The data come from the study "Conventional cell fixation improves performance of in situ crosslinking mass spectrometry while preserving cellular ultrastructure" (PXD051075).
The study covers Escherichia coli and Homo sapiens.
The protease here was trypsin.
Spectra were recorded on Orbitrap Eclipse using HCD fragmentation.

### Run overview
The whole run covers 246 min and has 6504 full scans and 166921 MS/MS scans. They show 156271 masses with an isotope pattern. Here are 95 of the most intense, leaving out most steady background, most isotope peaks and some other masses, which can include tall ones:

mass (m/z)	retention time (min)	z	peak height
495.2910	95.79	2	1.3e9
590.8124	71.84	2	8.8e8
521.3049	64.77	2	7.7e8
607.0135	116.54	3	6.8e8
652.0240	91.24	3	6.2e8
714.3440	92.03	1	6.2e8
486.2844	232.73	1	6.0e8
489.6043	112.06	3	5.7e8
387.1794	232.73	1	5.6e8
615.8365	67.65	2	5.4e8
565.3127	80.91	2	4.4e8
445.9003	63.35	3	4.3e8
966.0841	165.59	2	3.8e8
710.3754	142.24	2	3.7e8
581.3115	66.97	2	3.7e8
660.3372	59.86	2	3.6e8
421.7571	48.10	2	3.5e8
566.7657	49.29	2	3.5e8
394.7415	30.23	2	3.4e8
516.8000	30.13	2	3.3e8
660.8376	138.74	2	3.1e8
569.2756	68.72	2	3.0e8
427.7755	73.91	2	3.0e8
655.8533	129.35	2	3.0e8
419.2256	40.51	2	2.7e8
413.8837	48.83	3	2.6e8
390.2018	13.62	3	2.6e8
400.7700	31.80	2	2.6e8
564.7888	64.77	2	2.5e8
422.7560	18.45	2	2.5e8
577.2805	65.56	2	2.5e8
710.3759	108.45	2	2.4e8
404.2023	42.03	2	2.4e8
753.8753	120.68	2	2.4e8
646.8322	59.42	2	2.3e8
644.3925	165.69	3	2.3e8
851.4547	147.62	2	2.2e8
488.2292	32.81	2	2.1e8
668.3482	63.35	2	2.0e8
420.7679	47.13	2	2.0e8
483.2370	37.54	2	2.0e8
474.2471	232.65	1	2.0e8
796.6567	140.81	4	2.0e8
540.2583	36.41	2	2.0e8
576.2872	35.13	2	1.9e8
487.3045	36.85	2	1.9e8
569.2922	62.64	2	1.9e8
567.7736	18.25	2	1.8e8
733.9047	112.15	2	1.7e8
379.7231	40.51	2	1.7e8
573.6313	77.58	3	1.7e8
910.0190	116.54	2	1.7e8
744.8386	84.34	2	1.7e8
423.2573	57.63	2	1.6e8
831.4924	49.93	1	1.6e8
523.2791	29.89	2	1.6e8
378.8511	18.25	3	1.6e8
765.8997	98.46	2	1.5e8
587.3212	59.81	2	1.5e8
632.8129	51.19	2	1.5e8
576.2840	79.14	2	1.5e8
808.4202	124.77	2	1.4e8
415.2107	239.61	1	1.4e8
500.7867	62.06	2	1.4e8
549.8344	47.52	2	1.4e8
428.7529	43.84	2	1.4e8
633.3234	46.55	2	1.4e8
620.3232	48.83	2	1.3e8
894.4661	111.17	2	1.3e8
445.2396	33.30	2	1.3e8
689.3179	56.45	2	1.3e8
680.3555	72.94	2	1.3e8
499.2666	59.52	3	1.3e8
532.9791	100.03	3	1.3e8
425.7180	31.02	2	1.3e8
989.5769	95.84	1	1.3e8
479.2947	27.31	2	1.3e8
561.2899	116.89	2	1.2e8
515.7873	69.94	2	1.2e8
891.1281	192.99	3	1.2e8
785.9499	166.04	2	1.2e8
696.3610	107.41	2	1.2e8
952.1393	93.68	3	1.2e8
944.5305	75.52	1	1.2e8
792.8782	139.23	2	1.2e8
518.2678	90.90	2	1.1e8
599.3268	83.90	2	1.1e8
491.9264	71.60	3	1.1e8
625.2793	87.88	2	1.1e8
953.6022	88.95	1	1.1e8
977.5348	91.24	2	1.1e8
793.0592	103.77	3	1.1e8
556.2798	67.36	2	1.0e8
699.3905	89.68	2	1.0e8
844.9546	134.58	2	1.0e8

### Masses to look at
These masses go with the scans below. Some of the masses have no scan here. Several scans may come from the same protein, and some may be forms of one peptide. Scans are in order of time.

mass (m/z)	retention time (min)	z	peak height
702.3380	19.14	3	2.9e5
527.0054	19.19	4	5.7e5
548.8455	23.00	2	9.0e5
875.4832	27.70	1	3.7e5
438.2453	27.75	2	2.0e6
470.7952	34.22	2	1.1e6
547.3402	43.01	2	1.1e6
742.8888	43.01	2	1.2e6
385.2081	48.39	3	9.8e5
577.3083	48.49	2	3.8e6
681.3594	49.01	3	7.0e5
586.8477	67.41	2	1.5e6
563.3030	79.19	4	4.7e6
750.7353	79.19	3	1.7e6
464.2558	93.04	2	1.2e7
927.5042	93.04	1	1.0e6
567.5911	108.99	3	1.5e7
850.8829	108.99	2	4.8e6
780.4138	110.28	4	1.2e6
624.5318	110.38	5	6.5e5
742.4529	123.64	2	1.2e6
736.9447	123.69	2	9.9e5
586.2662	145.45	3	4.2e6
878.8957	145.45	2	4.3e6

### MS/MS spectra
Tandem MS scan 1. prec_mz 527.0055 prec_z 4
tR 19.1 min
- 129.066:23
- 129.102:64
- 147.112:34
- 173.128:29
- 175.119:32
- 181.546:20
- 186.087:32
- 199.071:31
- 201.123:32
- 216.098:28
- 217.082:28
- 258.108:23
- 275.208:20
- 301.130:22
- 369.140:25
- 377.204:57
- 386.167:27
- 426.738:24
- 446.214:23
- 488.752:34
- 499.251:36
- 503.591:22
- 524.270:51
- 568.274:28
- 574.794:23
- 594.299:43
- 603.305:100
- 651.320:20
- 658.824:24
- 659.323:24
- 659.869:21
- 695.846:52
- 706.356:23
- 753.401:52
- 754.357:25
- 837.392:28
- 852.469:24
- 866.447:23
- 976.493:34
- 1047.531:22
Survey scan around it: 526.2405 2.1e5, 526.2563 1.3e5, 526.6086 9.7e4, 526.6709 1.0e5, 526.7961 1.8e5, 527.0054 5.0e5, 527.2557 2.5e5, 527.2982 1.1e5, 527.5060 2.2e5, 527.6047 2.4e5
Peptide candidates:
1. QEAGISEGQGTAGEEEEKKK (99%)
Source protein: Density-regulated protein (DENR, O43583)
Peak labels:
129.07	int(AG)
129.10	y1-H2O
147.11	y1
173.13	int(IS-CO)
186.09	int(GQ)
199.07	int(SE-H2O)
201.12	int(IS)
217.08	int(SE)
258.11	b2
275.21	y2
369.14	b4-NH3
386.17	b4
488.75	y8(2+)
499.25	b5
524.27	y9(2+)
568.27	b6-H2O
574.79	y10(2+)
594.30	y11-H2O(2+)
603.31	y11(2+)
658.82	y12-NH3(2+)
659.32	y12-NH3(2+) iso1
695.85	y13(2+)
976.49	y8
1047.53	y9

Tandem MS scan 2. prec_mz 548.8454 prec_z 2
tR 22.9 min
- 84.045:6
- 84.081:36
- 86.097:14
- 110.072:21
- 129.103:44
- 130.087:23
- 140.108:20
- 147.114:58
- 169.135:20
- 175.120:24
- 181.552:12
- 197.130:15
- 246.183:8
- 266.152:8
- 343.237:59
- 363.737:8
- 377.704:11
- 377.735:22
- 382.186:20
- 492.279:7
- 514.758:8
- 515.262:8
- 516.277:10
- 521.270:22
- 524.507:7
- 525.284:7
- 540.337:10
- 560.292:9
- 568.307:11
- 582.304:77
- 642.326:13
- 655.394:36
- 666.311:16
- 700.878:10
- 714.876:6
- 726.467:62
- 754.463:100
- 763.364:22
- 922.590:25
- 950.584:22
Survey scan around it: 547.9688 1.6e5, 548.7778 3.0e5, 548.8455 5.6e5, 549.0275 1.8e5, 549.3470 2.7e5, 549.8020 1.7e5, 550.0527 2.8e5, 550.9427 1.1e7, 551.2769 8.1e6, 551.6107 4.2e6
Peptide candidates:
1. RVK[Propionyl]TNVPVK (85%)
Source protein: RNA-binding protein Raly (RALY, Q9UKM9)
Peak labels:
84.08	Imm-K-NH3
129.10	y1-H2O
130.09	y1-NH3
147.11	y1
246.18	y2
343.24	y3
377.74	b6(2+)
540.34	precursor-NH3(2+)
655.39	b5
726.47	a6
754.46	b6
922.59	a8
950.58	b8

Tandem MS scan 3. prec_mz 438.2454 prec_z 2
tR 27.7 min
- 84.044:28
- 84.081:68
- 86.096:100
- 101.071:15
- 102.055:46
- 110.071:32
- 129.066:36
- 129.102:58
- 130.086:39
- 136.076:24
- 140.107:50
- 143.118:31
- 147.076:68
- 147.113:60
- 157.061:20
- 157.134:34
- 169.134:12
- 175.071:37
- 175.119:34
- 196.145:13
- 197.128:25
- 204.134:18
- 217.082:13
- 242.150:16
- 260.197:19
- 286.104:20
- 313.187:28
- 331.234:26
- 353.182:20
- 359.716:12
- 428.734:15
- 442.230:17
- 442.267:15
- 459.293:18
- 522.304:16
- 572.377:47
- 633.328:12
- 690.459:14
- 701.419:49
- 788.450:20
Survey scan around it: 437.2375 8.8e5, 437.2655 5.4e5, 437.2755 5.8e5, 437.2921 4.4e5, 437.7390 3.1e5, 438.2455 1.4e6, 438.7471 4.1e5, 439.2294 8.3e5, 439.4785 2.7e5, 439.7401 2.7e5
Peptide candidates:
1. SSELQAIK (99%)
Source protein: RNA-binding protein Raly (RALY, Q9UKM9)
Peak labels:
84.04	Imm-E-H2O
84.08	Imm-K-NH3
86.10	Imm-L/I
101.07	Imm-Q
102.06	Imm-E
129.10	y1-H2O
130.09	y1-NH3
147.08	a2
147.11	y1
157.06	b2-H2O
175.07	b2
217.08	int(SE)
242.15	int(LQ)
260.20	y2
286.10	b3-H2O
313.19	int(LQA)
331.23	y3
442.23	int(ELQA)
442.27	y4-NH3
459.29	y4
572.38	y5
701.42	y6
788.45	y7

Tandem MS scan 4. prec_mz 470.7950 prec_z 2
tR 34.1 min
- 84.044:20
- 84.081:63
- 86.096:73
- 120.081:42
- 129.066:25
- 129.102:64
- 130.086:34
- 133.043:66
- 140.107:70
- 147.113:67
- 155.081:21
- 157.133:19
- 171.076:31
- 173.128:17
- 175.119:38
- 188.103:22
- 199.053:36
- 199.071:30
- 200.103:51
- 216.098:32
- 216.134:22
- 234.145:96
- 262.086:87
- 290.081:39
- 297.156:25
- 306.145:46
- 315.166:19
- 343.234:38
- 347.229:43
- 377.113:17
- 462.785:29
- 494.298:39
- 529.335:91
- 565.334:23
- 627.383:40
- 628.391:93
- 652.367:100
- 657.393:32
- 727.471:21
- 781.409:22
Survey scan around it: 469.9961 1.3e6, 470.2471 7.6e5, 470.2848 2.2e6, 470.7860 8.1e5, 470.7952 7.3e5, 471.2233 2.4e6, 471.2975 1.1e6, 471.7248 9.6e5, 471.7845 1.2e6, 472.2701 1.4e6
Peptide candidates:
1. VK[Propionyl]TNVPVK (40%)
Source protein: RNA-binding protein Raly (RALY, Q9UKM9), if the peptide is right
Peak labels:
84.08	Imm-K-NH3
129.10	y1-H2O
130.09	y1-NH3
147.11	y1
343.23	y3
657.39	y6

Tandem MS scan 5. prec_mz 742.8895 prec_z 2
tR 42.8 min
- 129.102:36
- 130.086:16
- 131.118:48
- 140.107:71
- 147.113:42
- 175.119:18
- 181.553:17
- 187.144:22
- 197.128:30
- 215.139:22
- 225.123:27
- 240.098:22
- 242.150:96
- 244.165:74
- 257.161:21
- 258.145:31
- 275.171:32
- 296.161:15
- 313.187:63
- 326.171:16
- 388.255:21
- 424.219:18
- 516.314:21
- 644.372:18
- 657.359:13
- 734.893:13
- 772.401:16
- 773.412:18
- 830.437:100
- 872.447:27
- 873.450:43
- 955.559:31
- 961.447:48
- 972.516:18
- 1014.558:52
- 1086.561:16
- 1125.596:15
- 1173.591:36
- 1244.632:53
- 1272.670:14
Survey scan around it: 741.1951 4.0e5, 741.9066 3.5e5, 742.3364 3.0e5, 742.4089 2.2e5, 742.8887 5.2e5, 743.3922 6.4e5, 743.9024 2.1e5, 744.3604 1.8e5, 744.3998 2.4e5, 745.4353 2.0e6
Peptide candidates:
1. LQASNVTNK[Propionyl]NDPK (90%)
Source protein: RNA-binding protein Raly (RALY, Q9UKM9)
Peak labels:
129.10	y1-H2O
130.09	y1-NH3
147.11	y1
225.12	b2-NH3
242.15	b2
244.17	y2
296.16	b3-NH3
313.19	b3
657.36	y5
872.45	y7

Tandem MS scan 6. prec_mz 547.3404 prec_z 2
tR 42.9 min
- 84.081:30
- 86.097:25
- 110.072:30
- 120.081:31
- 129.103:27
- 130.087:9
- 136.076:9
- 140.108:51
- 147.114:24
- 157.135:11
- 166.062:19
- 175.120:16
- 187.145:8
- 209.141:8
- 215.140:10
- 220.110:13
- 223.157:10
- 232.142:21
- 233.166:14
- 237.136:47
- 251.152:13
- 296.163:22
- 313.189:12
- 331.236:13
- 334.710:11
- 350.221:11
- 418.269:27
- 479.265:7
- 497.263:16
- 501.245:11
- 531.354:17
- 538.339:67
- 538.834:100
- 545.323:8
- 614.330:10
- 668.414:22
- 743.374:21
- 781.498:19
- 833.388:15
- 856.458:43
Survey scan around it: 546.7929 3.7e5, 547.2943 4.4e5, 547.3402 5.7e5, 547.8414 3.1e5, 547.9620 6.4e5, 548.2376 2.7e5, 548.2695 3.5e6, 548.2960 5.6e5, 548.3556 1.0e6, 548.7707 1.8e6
Peptide candidates:
1. QK[Propionyl]IHISK[Propionyl]K (90%)
Source protein: Large ribosomal subunit protein uL16 (RPL10, P27635) (or a close relative)
Peak labels:
84.08	Imm-K-NH3
86.10	Imm-L/I
110.07	Imm-H
129.10	y1-H2O
130.09	y1-NH3
147.11	y1
223.16	int(IH-CO)
251.15	int(IH)
296.16	b2-NH3
313.19	b2
331.24	y2
334.71	y5(2+)
418.27	y3
531.35	y4
538.34	precursor-H2O(2+)
538.83	precursor-NH3(2+)
545.32	b4-H2O
668.41	y5
781.50	y6

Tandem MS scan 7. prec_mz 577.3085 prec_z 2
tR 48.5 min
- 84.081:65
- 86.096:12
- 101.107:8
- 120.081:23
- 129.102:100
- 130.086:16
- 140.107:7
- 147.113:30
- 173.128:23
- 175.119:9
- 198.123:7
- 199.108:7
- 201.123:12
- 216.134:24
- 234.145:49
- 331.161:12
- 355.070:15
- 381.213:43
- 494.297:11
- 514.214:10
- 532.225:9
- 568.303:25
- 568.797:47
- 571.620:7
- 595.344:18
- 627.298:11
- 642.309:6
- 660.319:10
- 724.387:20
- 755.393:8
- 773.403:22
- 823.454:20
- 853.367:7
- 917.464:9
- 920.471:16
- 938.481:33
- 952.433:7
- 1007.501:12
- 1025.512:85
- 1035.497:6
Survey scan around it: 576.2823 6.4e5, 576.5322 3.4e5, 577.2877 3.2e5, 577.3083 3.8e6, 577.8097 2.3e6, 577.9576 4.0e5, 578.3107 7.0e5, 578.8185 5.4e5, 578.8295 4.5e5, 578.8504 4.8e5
Peptide candidates:
1. KSDVETIFSK (99%)
Source protein: RNA-binding protein Raly (RALY, Q9UKM9)
Peak labels:
84.08	Imm-K-NH3
86.10	Imm-L/I
101.11	a1
120.08	Imm-F
129.10	y1-H2O
130.09	y1-NH3
147.11	y1
198.12	b2-H2O
199.11	b2-NH3
216.13	b2
234.15	y2
331.16	b3
381.21	y3
494.30	y4
568.30	precursor-H2O(2+)
568.80	precursor-NH3(2+)
595.34	y5
642.31	b6-H2O
660.32	b6
724.39	y6
755.39	b7-H2O
773.40	b7
823.45	y7
920.47	b8
938.48	y8
1007.50	b9
1025.51	y9

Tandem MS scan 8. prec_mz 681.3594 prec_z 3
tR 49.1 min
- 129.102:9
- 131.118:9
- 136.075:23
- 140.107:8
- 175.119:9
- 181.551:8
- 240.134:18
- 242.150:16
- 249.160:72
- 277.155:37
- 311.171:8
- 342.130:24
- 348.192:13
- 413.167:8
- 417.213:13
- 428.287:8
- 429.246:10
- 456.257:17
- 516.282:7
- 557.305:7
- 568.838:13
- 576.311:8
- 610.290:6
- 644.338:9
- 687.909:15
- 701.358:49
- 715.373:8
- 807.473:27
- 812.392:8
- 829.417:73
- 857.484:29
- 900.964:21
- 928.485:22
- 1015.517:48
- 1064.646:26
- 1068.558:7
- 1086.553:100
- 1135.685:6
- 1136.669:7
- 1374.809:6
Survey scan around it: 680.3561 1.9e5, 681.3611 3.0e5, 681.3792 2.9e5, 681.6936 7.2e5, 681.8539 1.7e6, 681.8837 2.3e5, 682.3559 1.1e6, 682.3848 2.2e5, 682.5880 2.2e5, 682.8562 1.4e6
Peptide candidates:
1. LQASNVTNKNDPK[Propionyl]SINSR (40%)
Source protein: RNA-binding protein Raly (RALY, Q9UKM9), if the peptide is right
Peak labels:
175.12	y1
242.15	b2
429.25	y7(2+)
576.31	y5
715.37	y12(2+)
857.48	y7
900.96	y16(2+)
1086.55	y9

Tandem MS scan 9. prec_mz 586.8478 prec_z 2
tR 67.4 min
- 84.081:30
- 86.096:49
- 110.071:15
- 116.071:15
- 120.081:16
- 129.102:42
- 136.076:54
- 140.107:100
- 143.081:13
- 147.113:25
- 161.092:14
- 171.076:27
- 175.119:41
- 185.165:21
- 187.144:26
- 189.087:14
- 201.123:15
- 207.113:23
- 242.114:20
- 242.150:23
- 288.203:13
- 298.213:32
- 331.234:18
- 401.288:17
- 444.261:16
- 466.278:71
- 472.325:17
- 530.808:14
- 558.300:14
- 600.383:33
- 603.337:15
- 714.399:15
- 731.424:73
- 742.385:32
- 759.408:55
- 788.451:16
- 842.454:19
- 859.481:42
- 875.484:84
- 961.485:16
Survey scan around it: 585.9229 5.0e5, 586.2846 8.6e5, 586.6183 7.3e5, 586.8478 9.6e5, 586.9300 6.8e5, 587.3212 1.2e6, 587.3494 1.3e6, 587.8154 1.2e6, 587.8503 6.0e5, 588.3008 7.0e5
Relative to scan 3, this peptide measures about 297.20 Da heavier. Shared peaks include scan 3's y1, y3 and y7.
Peptide candidates:
1. LK[Propionyl]SSELQAIK (85%)
Source protein: RNA-binding protein Raly (RALY, Q9UKM9)
Peak labels:
84.08	Imm-K-NH3
86.10	Imm-L/I
129.10	y1-H2O
147.11	y1
298.21	b2
331.23	y3
714.40	b6
788.45	y7
842.45	b7
875.48	y8

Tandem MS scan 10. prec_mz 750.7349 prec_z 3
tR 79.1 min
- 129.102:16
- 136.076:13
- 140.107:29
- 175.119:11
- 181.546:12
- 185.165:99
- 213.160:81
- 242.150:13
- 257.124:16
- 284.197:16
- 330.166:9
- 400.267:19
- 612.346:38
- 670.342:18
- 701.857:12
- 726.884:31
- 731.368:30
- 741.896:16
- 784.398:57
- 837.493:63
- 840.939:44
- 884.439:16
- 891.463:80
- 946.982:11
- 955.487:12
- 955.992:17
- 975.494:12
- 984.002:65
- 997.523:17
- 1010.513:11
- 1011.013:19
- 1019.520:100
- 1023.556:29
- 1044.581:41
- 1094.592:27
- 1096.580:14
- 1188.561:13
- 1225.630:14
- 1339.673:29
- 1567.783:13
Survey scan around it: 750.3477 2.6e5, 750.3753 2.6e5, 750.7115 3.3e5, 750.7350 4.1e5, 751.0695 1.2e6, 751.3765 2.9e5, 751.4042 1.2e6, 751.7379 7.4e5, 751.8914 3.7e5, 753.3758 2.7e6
Peptide candidates:
1. VLAGQTLDINMAGEPKPDRPK (99%)
Source protein: RNA-binding protein Raly (RALY, Q9UKM9)
Peak labels:
129.10	y1-H2O
185.17	a2
213.16	b2
242.15	int(LAG)
257.12	int(AGQ)
284.20	b3
330.17	int(TLD)
400.27	y3
612.35	y5
670.34	y12(2+)
726.88	y13(2+)
784.40	y14(2+)
837.49	y7
840.94	y15(2+)
891.46	y16(2+)
946.98	y17-NH3(2+)
955.49	y17(2+)
955.99	y17(2+) iso1
975.49	y18-NH3(2+)
984.00	y18(2+)
1010.51	y19-H2O(2+)
1011.01	y19-NH3(2+)
1019.52	y19(2+)
1023.56	y9
1094.59	y10
1225.63	y11
1339.67	y12
1567.78	y14

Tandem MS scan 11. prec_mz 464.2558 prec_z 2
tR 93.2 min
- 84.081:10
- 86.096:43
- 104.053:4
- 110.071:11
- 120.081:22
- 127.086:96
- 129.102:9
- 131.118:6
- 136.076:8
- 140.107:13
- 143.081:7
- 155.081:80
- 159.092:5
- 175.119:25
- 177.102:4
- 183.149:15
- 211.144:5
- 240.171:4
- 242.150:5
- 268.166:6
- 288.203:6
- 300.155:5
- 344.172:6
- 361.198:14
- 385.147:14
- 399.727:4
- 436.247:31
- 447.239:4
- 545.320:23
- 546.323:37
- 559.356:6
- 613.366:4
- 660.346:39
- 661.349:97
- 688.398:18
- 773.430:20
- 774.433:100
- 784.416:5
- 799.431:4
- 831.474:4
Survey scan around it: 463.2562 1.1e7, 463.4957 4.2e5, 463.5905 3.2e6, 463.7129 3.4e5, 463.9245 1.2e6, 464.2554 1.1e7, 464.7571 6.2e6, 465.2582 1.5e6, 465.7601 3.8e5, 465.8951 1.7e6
Peptide candidates:
1. GPLDK[Propionyl]WR (90%)
Source protein: Large ribosomal subunit protein uL16 (RPL10, P27635) (or a close relative)
Peak labels:
86.10	Imm-L/I
127.09	a2
155.08	b2
159.09	Imm-W
175.12	y1
183.15	int(PL-CO)
211.14	int(PL)
240.17	a3
268.17	b3
300.16	int(DK[Propionyl])
344.17	y2-NH3
361.20	y2
545.32	y3
660.35	y4
773.43	y5

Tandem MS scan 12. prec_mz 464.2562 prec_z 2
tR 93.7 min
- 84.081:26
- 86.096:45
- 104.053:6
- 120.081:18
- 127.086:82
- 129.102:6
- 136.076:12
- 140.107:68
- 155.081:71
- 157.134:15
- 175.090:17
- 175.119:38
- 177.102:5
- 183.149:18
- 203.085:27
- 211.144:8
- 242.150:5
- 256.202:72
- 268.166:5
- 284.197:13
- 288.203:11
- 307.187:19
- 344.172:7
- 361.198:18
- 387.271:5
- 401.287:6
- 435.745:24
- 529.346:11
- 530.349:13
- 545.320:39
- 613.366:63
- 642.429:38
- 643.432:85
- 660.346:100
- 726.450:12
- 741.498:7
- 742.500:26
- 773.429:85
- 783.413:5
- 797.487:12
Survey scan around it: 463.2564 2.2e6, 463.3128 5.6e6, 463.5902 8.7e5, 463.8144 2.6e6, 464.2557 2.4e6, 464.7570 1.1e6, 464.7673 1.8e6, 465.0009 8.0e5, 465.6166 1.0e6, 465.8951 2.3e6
Same precursor as scan 11. Shared peaks include that scan's b2, b3, y1, y2, y3, y4 and y5.
Peptide candidates:
1. GPLDK[Propionyl]WR (90%)
Source protein: Large ribosomal subunit protein uL16 (RPL10, P27635) (or a close relative)
Peak labels:
86.10	Imm-L/I
127.09	a2
155.08	b2
175.12	y1
183.15	int(PL-CO)
211.14	int(PL)
268.17	b3
344.17	y2-NH3
361.20	y2
435.75	y6(2+)
545.32	y3
660.35	y4
773.43	y5

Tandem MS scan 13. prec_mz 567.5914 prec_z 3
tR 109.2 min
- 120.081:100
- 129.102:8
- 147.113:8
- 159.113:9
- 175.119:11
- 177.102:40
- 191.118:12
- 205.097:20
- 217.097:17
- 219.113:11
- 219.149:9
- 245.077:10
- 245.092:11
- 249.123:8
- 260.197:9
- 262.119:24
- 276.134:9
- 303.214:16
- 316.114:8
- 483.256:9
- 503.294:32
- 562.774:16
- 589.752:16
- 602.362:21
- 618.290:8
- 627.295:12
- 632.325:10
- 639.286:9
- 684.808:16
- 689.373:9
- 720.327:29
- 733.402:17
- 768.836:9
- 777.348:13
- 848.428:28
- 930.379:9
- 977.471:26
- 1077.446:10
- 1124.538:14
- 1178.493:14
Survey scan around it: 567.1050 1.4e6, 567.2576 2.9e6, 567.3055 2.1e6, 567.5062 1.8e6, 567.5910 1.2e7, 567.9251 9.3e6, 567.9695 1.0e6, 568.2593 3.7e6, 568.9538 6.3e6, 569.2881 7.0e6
Peptide candidates:
1. FNADEFEDMVAEKR (99%)
Source protein: Large ribosomal subunit protein uL16 (RPL10, P27635)
Peak labels:
120.08	Imm-F
175.12	y1
245.08	int(DE)
245.09	b2-NH3
262.12	b2
303.21	y2
316.11	int(ADE)
503.29	y4
562.77	y9(2+)
602.36	y5
618.29	y10-H2O(2+)
627.30	y10(2+)
684.81	y11(2+)
720.33	y12(2+)
733.40	y6
768.84	y13-NH3(2+)
777.35	y13(2+)
848.43	y7
977.47	y8
1124.54	y9

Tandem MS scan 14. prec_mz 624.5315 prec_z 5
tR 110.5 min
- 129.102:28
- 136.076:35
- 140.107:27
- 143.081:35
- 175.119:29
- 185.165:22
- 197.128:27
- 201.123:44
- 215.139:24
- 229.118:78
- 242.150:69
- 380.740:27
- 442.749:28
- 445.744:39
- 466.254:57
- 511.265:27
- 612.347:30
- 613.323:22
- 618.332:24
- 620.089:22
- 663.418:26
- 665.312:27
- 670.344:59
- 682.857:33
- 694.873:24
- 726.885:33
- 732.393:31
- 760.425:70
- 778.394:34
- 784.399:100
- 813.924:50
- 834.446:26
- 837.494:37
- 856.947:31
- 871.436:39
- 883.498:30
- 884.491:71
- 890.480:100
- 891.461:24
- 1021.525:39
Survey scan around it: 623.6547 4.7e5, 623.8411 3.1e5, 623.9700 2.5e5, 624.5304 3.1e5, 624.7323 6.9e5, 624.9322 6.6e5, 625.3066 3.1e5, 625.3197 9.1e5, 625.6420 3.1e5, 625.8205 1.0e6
Against scan 10, the neutral mass is about 868.44 Da heavier. The peaks in common include scan 10's y5, y7, y12(2+), y13(2+), y14(2+) and y16(2+).
Peptide candidates:
1. AAVLGEN[Deamidated]GRVLAGQTLDINMAGEPKPDRPK (85%)
Source protein: RNA-binding protein Raly (RALY, Q9UKM9)
Peak labels:
129.10	y1-H2O
143.08	b2
242.15	b3
612.35	y5
613.32	y11(2+)
670.34	y12(2+)
726.89	y13(2+)
784.40	y14(2+)
837.49	y7
890.48	b18(2+)
891.46	y16(2+)

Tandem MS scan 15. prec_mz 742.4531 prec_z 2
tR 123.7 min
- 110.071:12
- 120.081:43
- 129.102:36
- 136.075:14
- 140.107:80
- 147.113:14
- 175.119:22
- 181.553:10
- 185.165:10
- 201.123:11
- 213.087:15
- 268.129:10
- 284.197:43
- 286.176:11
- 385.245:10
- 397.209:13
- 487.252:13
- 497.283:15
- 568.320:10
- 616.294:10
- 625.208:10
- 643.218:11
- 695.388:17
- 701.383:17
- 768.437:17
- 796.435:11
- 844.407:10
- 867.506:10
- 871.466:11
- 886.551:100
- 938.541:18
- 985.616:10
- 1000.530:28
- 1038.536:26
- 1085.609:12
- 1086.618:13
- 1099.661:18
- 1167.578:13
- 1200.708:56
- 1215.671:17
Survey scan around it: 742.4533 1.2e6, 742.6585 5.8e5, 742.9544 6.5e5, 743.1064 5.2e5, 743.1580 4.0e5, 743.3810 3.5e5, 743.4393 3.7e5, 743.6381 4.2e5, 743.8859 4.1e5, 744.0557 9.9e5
Peptide candidates:
1. VK[Propionyl]TNVPVK[Propionyl]LFAR (40%)
Source protein: RNA-binding protein Raly (RALY, Q9UKM9), if the peptide is right
Peak labels:
120.08	Imm-F
175.12	y1
284.20	b2
385.25	b3
886.55	y7
985.62	y8
1099.66	y9
1200.71	y10

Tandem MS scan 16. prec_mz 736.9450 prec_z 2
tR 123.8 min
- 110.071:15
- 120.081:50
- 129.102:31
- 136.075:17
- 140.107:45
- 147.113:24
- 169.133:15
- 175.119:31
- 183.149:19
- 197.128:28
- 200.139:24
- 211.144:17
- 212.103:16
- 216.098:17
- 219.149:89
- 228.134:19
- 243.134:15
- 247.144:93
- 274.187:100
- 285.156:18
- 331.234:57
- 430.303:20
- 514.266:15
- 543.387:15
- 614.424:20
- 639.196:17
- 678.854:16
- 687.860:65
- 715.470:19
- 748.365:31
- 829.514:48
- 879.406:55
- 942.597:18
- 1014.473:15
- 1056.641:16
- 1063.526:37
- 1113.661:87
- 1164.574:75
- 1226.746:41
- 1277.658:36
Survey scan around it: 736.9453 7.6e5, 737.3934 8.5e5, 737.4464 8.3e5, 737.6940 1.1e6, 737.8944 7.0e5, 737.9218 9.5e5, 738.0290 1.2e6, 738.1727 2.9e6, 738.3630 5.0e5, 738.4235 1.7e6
Peptide candidates:
1. VFIGNLNTALVK[Propionyl]K (80%)
2. VFIGNLNTAIVK[Propionyl]K (10%)
Source protein: RNA-binding protein Raly (RALY, Q9UKM9) (or a close relative)
Peak labels, assuming the first:
120.08	Imm-F
129.10	y1-H2O
147.11	y1
200.14	int(NL-CO)
216.10	int(NT)
219.15	a2
228.13	int(NL)
247.14	b2
285.16	int(IGN)
331.23	y2
430.30	y3
514.27	b5-NH3
543.39	y4
614.42	y5
715.47	y6
829.51	y7
942.60	y8
1056.64	y9
1113.66	y10
1226.75	y11

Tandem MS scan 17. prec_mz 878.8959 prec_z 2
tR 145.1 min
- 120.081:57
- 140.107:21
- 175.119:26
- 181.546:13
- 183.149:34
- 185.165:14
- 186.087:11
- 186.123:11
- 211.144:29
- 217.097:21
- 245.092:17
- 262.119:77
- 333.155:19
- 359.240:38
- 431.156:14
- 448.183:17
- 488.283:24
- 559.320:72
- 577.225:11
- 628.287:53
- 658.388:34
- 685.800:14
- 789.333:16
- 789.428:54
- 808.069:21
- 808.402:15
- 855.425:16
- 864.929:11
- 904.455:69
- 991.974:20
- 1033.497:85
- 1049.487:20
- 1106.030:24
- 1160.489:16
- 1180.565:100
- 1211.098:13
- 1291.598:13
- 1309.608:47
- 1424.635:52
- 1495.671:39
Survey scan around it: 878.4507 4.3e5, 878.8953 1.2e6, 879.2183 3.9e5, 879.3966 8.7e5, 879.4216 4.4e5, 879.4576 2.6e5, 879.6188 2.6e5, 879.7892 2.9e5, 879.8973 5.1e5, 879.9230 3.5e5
Compared with scan 13, the neutral mass is about 56.02 Da heavier. Shared peaks include that scan's b2 and y1. Shifted by that mass: scan 13's y2 to 359.24, y4 to 559.32, y5 to 658.39, y6 to 789.43, y7 to 904.46.
Peptide candidates:
1. FNADEFEDMVAEK[Propionyl]R (90%)
Source protein: Large ribosomal subunit protein uL16 (RPL10, P27635)
Peak labels:
120.08	Imm-F
175.12	y1
186.09	int(NA)
245.09	b2-NH3
262.12	b2
333.16	b3
359.24	y2
431.16	b4-NH3
448.18	b4
488.28	y3
559.32	y4
577.23	b5
658.39	y5
789.43	y6
904.46	y7
1033.50	y8
1180.57	y9
1291.60	y10-H2O
1309.61	y10
1424.64	y11
1495.67	y12

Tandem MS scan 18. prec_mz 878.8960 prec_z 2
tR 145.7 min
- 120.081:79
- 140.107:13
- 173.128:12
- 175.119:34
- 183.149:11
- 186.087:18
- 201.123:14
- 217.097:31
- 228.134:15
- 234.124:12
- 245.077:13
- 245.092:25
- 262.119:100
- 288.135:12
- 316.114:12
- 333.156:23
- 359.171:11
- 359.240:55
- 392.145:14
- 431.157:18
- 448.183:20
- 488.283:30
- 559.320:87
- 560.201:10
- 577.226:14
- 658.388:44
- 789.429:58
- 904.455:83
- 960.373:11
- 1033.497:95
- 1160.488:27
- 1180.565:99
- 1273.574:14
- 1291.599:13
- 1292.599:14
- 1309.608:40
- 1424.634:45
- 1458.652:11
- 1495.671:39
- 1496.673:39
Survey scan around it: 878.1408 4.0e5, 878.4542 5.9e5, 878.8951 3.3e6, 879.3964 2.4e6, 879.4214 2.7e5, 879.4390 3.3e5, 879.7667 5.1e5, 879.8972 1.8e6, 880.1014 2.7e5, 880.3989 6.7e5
Same precursor as scan 17. The peaks in common include that scan's y5, y6, y7, y8, y9, y10, y11 and y12.
Peptide candidates:
1. FNADEFEDMVAEK[Propionyl]R (90%)
Source protein: Large ribosomal subunit protein uL16 (RPL10, P27635)
Peak labels:
120.08	Imm-F
175.12	y1
186.09	int(NA)
234.12	a2
245.08	int(DE)
245.09	b2-NH3
262.12	b2
316.11	int(ADE)
333.16	b3
359.24	y2
392.15	int(DEF)
431.16	b4-NH3
448.18	b4
488.28	y3
559.32	y4
560.20	b5-NH3
577.23	b5
658.39	y5
789.43	y6
904.46	y7
1033.50	y8
1180.57	y9
1291.60	y10-H2O
1292.60	y10-H2O iso1
1309.61	y10
1424.63	y11
1495.67	y12
1496.67	y12 iso1

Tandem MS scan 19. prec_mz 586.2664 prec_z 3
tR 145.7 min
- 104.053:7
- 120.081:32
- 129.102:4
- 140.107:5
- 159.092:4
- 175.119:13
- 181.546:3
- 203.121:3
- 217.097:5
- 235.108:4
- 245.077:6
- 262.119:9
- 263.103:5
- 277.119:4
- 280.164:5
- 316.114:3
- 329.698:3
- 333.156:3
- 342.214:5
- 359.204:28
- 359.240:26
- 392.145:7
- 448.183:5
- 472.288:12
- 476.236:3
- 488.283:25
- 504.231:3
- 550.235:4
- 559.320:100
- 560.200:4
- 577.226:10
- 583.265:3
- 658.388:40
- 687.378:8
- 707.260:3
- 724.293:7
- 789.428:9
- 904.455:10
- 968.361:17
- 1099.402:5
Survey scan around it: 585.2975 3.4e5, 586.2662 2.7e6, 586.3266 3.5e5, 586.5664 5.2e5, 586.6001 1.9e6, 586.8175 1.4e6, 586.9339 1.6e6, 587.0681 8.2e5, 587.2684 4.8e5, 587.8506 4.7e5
The same neutral mass as scan 18, at another charge and at about the same time. Shared peaks include scan 18's b5, y1, y2, y3, y4, y5, y6 and y7.
Peptide candidates:
1. FNADEFEDMVAEK[Propionyl]R (90%)
Source protein: Large ribosomal subunit protein uL16 (RPL10, P27635)
Peak labels:
104.05	Imm-M
120.08	Imm-F
175.12	y1
245.08	int(DE)
262.12	b2
277.12	int(EF)
280.16	y4(2+)
316.11	int(ADE)
329.70	y5(2+)
333.16	b3
342.21	y2-NH3
359.24	y2
392.15	int(DEF)
448.18	b4
488.28	y3
559.32	y4
560.20	b5-NH3
577.23	b5
658.39	y5
707.26	b6-NH3
724.29	b6
789.43	y6
904.46	y7
968.36	b8
1099.40	b9

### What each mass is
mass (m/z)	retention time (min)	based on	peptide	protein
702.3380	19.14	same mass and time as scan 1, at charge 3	QEAGISEGQGTAGEEEEKKK	DENR
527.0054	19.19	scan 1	QEAGISEGQGTAGEEEEKKK	DENR
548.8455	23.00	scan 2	RVK[Propionyl]TNVPVK	RALY
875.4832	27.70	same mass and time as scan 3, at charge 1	SSELQAIK	RALY
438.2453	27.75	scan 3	SSELQAIK	RALY
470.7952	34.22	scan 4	VK[Propionyl]TNVPVK (only a guess)	RALY, if the peptide is right
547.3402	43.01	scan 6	QK[Propionyl]IHISK[Propionyl]K	RPL10 (or a close relative)
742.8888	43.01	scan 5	LQASNVTNK[Propionyl]NDPK	RALY
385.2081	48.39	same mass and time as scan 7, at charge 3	KSDVETIFSK	RALY
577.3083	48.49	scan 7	KSDVETIFSK	RALY
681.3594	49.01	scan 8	LQASNVTNKNDPK[Propionyl]SINSR (only a guess)	RALY, if the peptide is right
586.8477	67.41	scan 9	LK[Propionyl]SSELQAIK	RALY
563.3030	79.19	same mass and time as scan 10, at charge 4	VLAGQTLDINMAGEPKPDRPK	RALY
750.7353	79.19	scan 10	VLAGQTLDINMAGEPKPDRPK	RALY
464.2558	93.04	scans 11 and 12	GPLDK[Propionyl]WR	RPL10 (or a close relative)
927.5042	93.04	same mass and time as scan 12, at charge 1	GPLDK[Propionyl]WR	RPL10 (or a close relative)
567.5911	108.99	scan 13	FNADEFEDMVAEKR	RPL10
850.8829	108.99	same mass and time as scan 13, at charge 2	FNADEFEDMVAEKR	RPL10
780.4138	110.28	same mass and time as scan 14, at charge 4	AAVLGEN[Deamidated]GRVLAGQTLDINMAGEPKPDRPK	RALY
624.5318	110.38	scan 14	AAVLGEN[Deamidated]GRVLAGQTLDINMAGEPKPDRPK	RALY
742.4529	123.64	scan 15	VK[Propionyl]TNVPVK[Propionyl]LFAR (only a guess)	RALY, if the peptide is right
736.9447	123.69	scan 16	VFIGNLNTALVK[Propionyl]K (I or L uncertain)	RALY (or a close relative)
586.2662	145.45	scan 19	FNADEFEDMVAEK[Propionyl]R	RPL10
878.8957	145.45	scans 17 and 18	FNADEFEDMVAEK[Propionyl]R	RPL10

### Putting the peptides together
- Scans 2, 3, 5, 7, 9, 10, 14 and 16: 8 peptides of RNA-binding protein Raly (RALY, Q9UKM9). These scans cover residues 5-17, 23-44, 70-99, 157-165 and 182-191 of its 306 residues. 1 of the peptides could also come from a close relative. Scans 4, 8 and 15 may belong here too.
- Scans 6, 11, 12, 13, 17, 18 and 19: 3 peptides of Large ribosomal subunit protein uL16 (RPL10, P27635). These scans cover residues 163-170, 176-189 and 204-210 of its 214 residues. 2 of the peptides could also come from a close relative.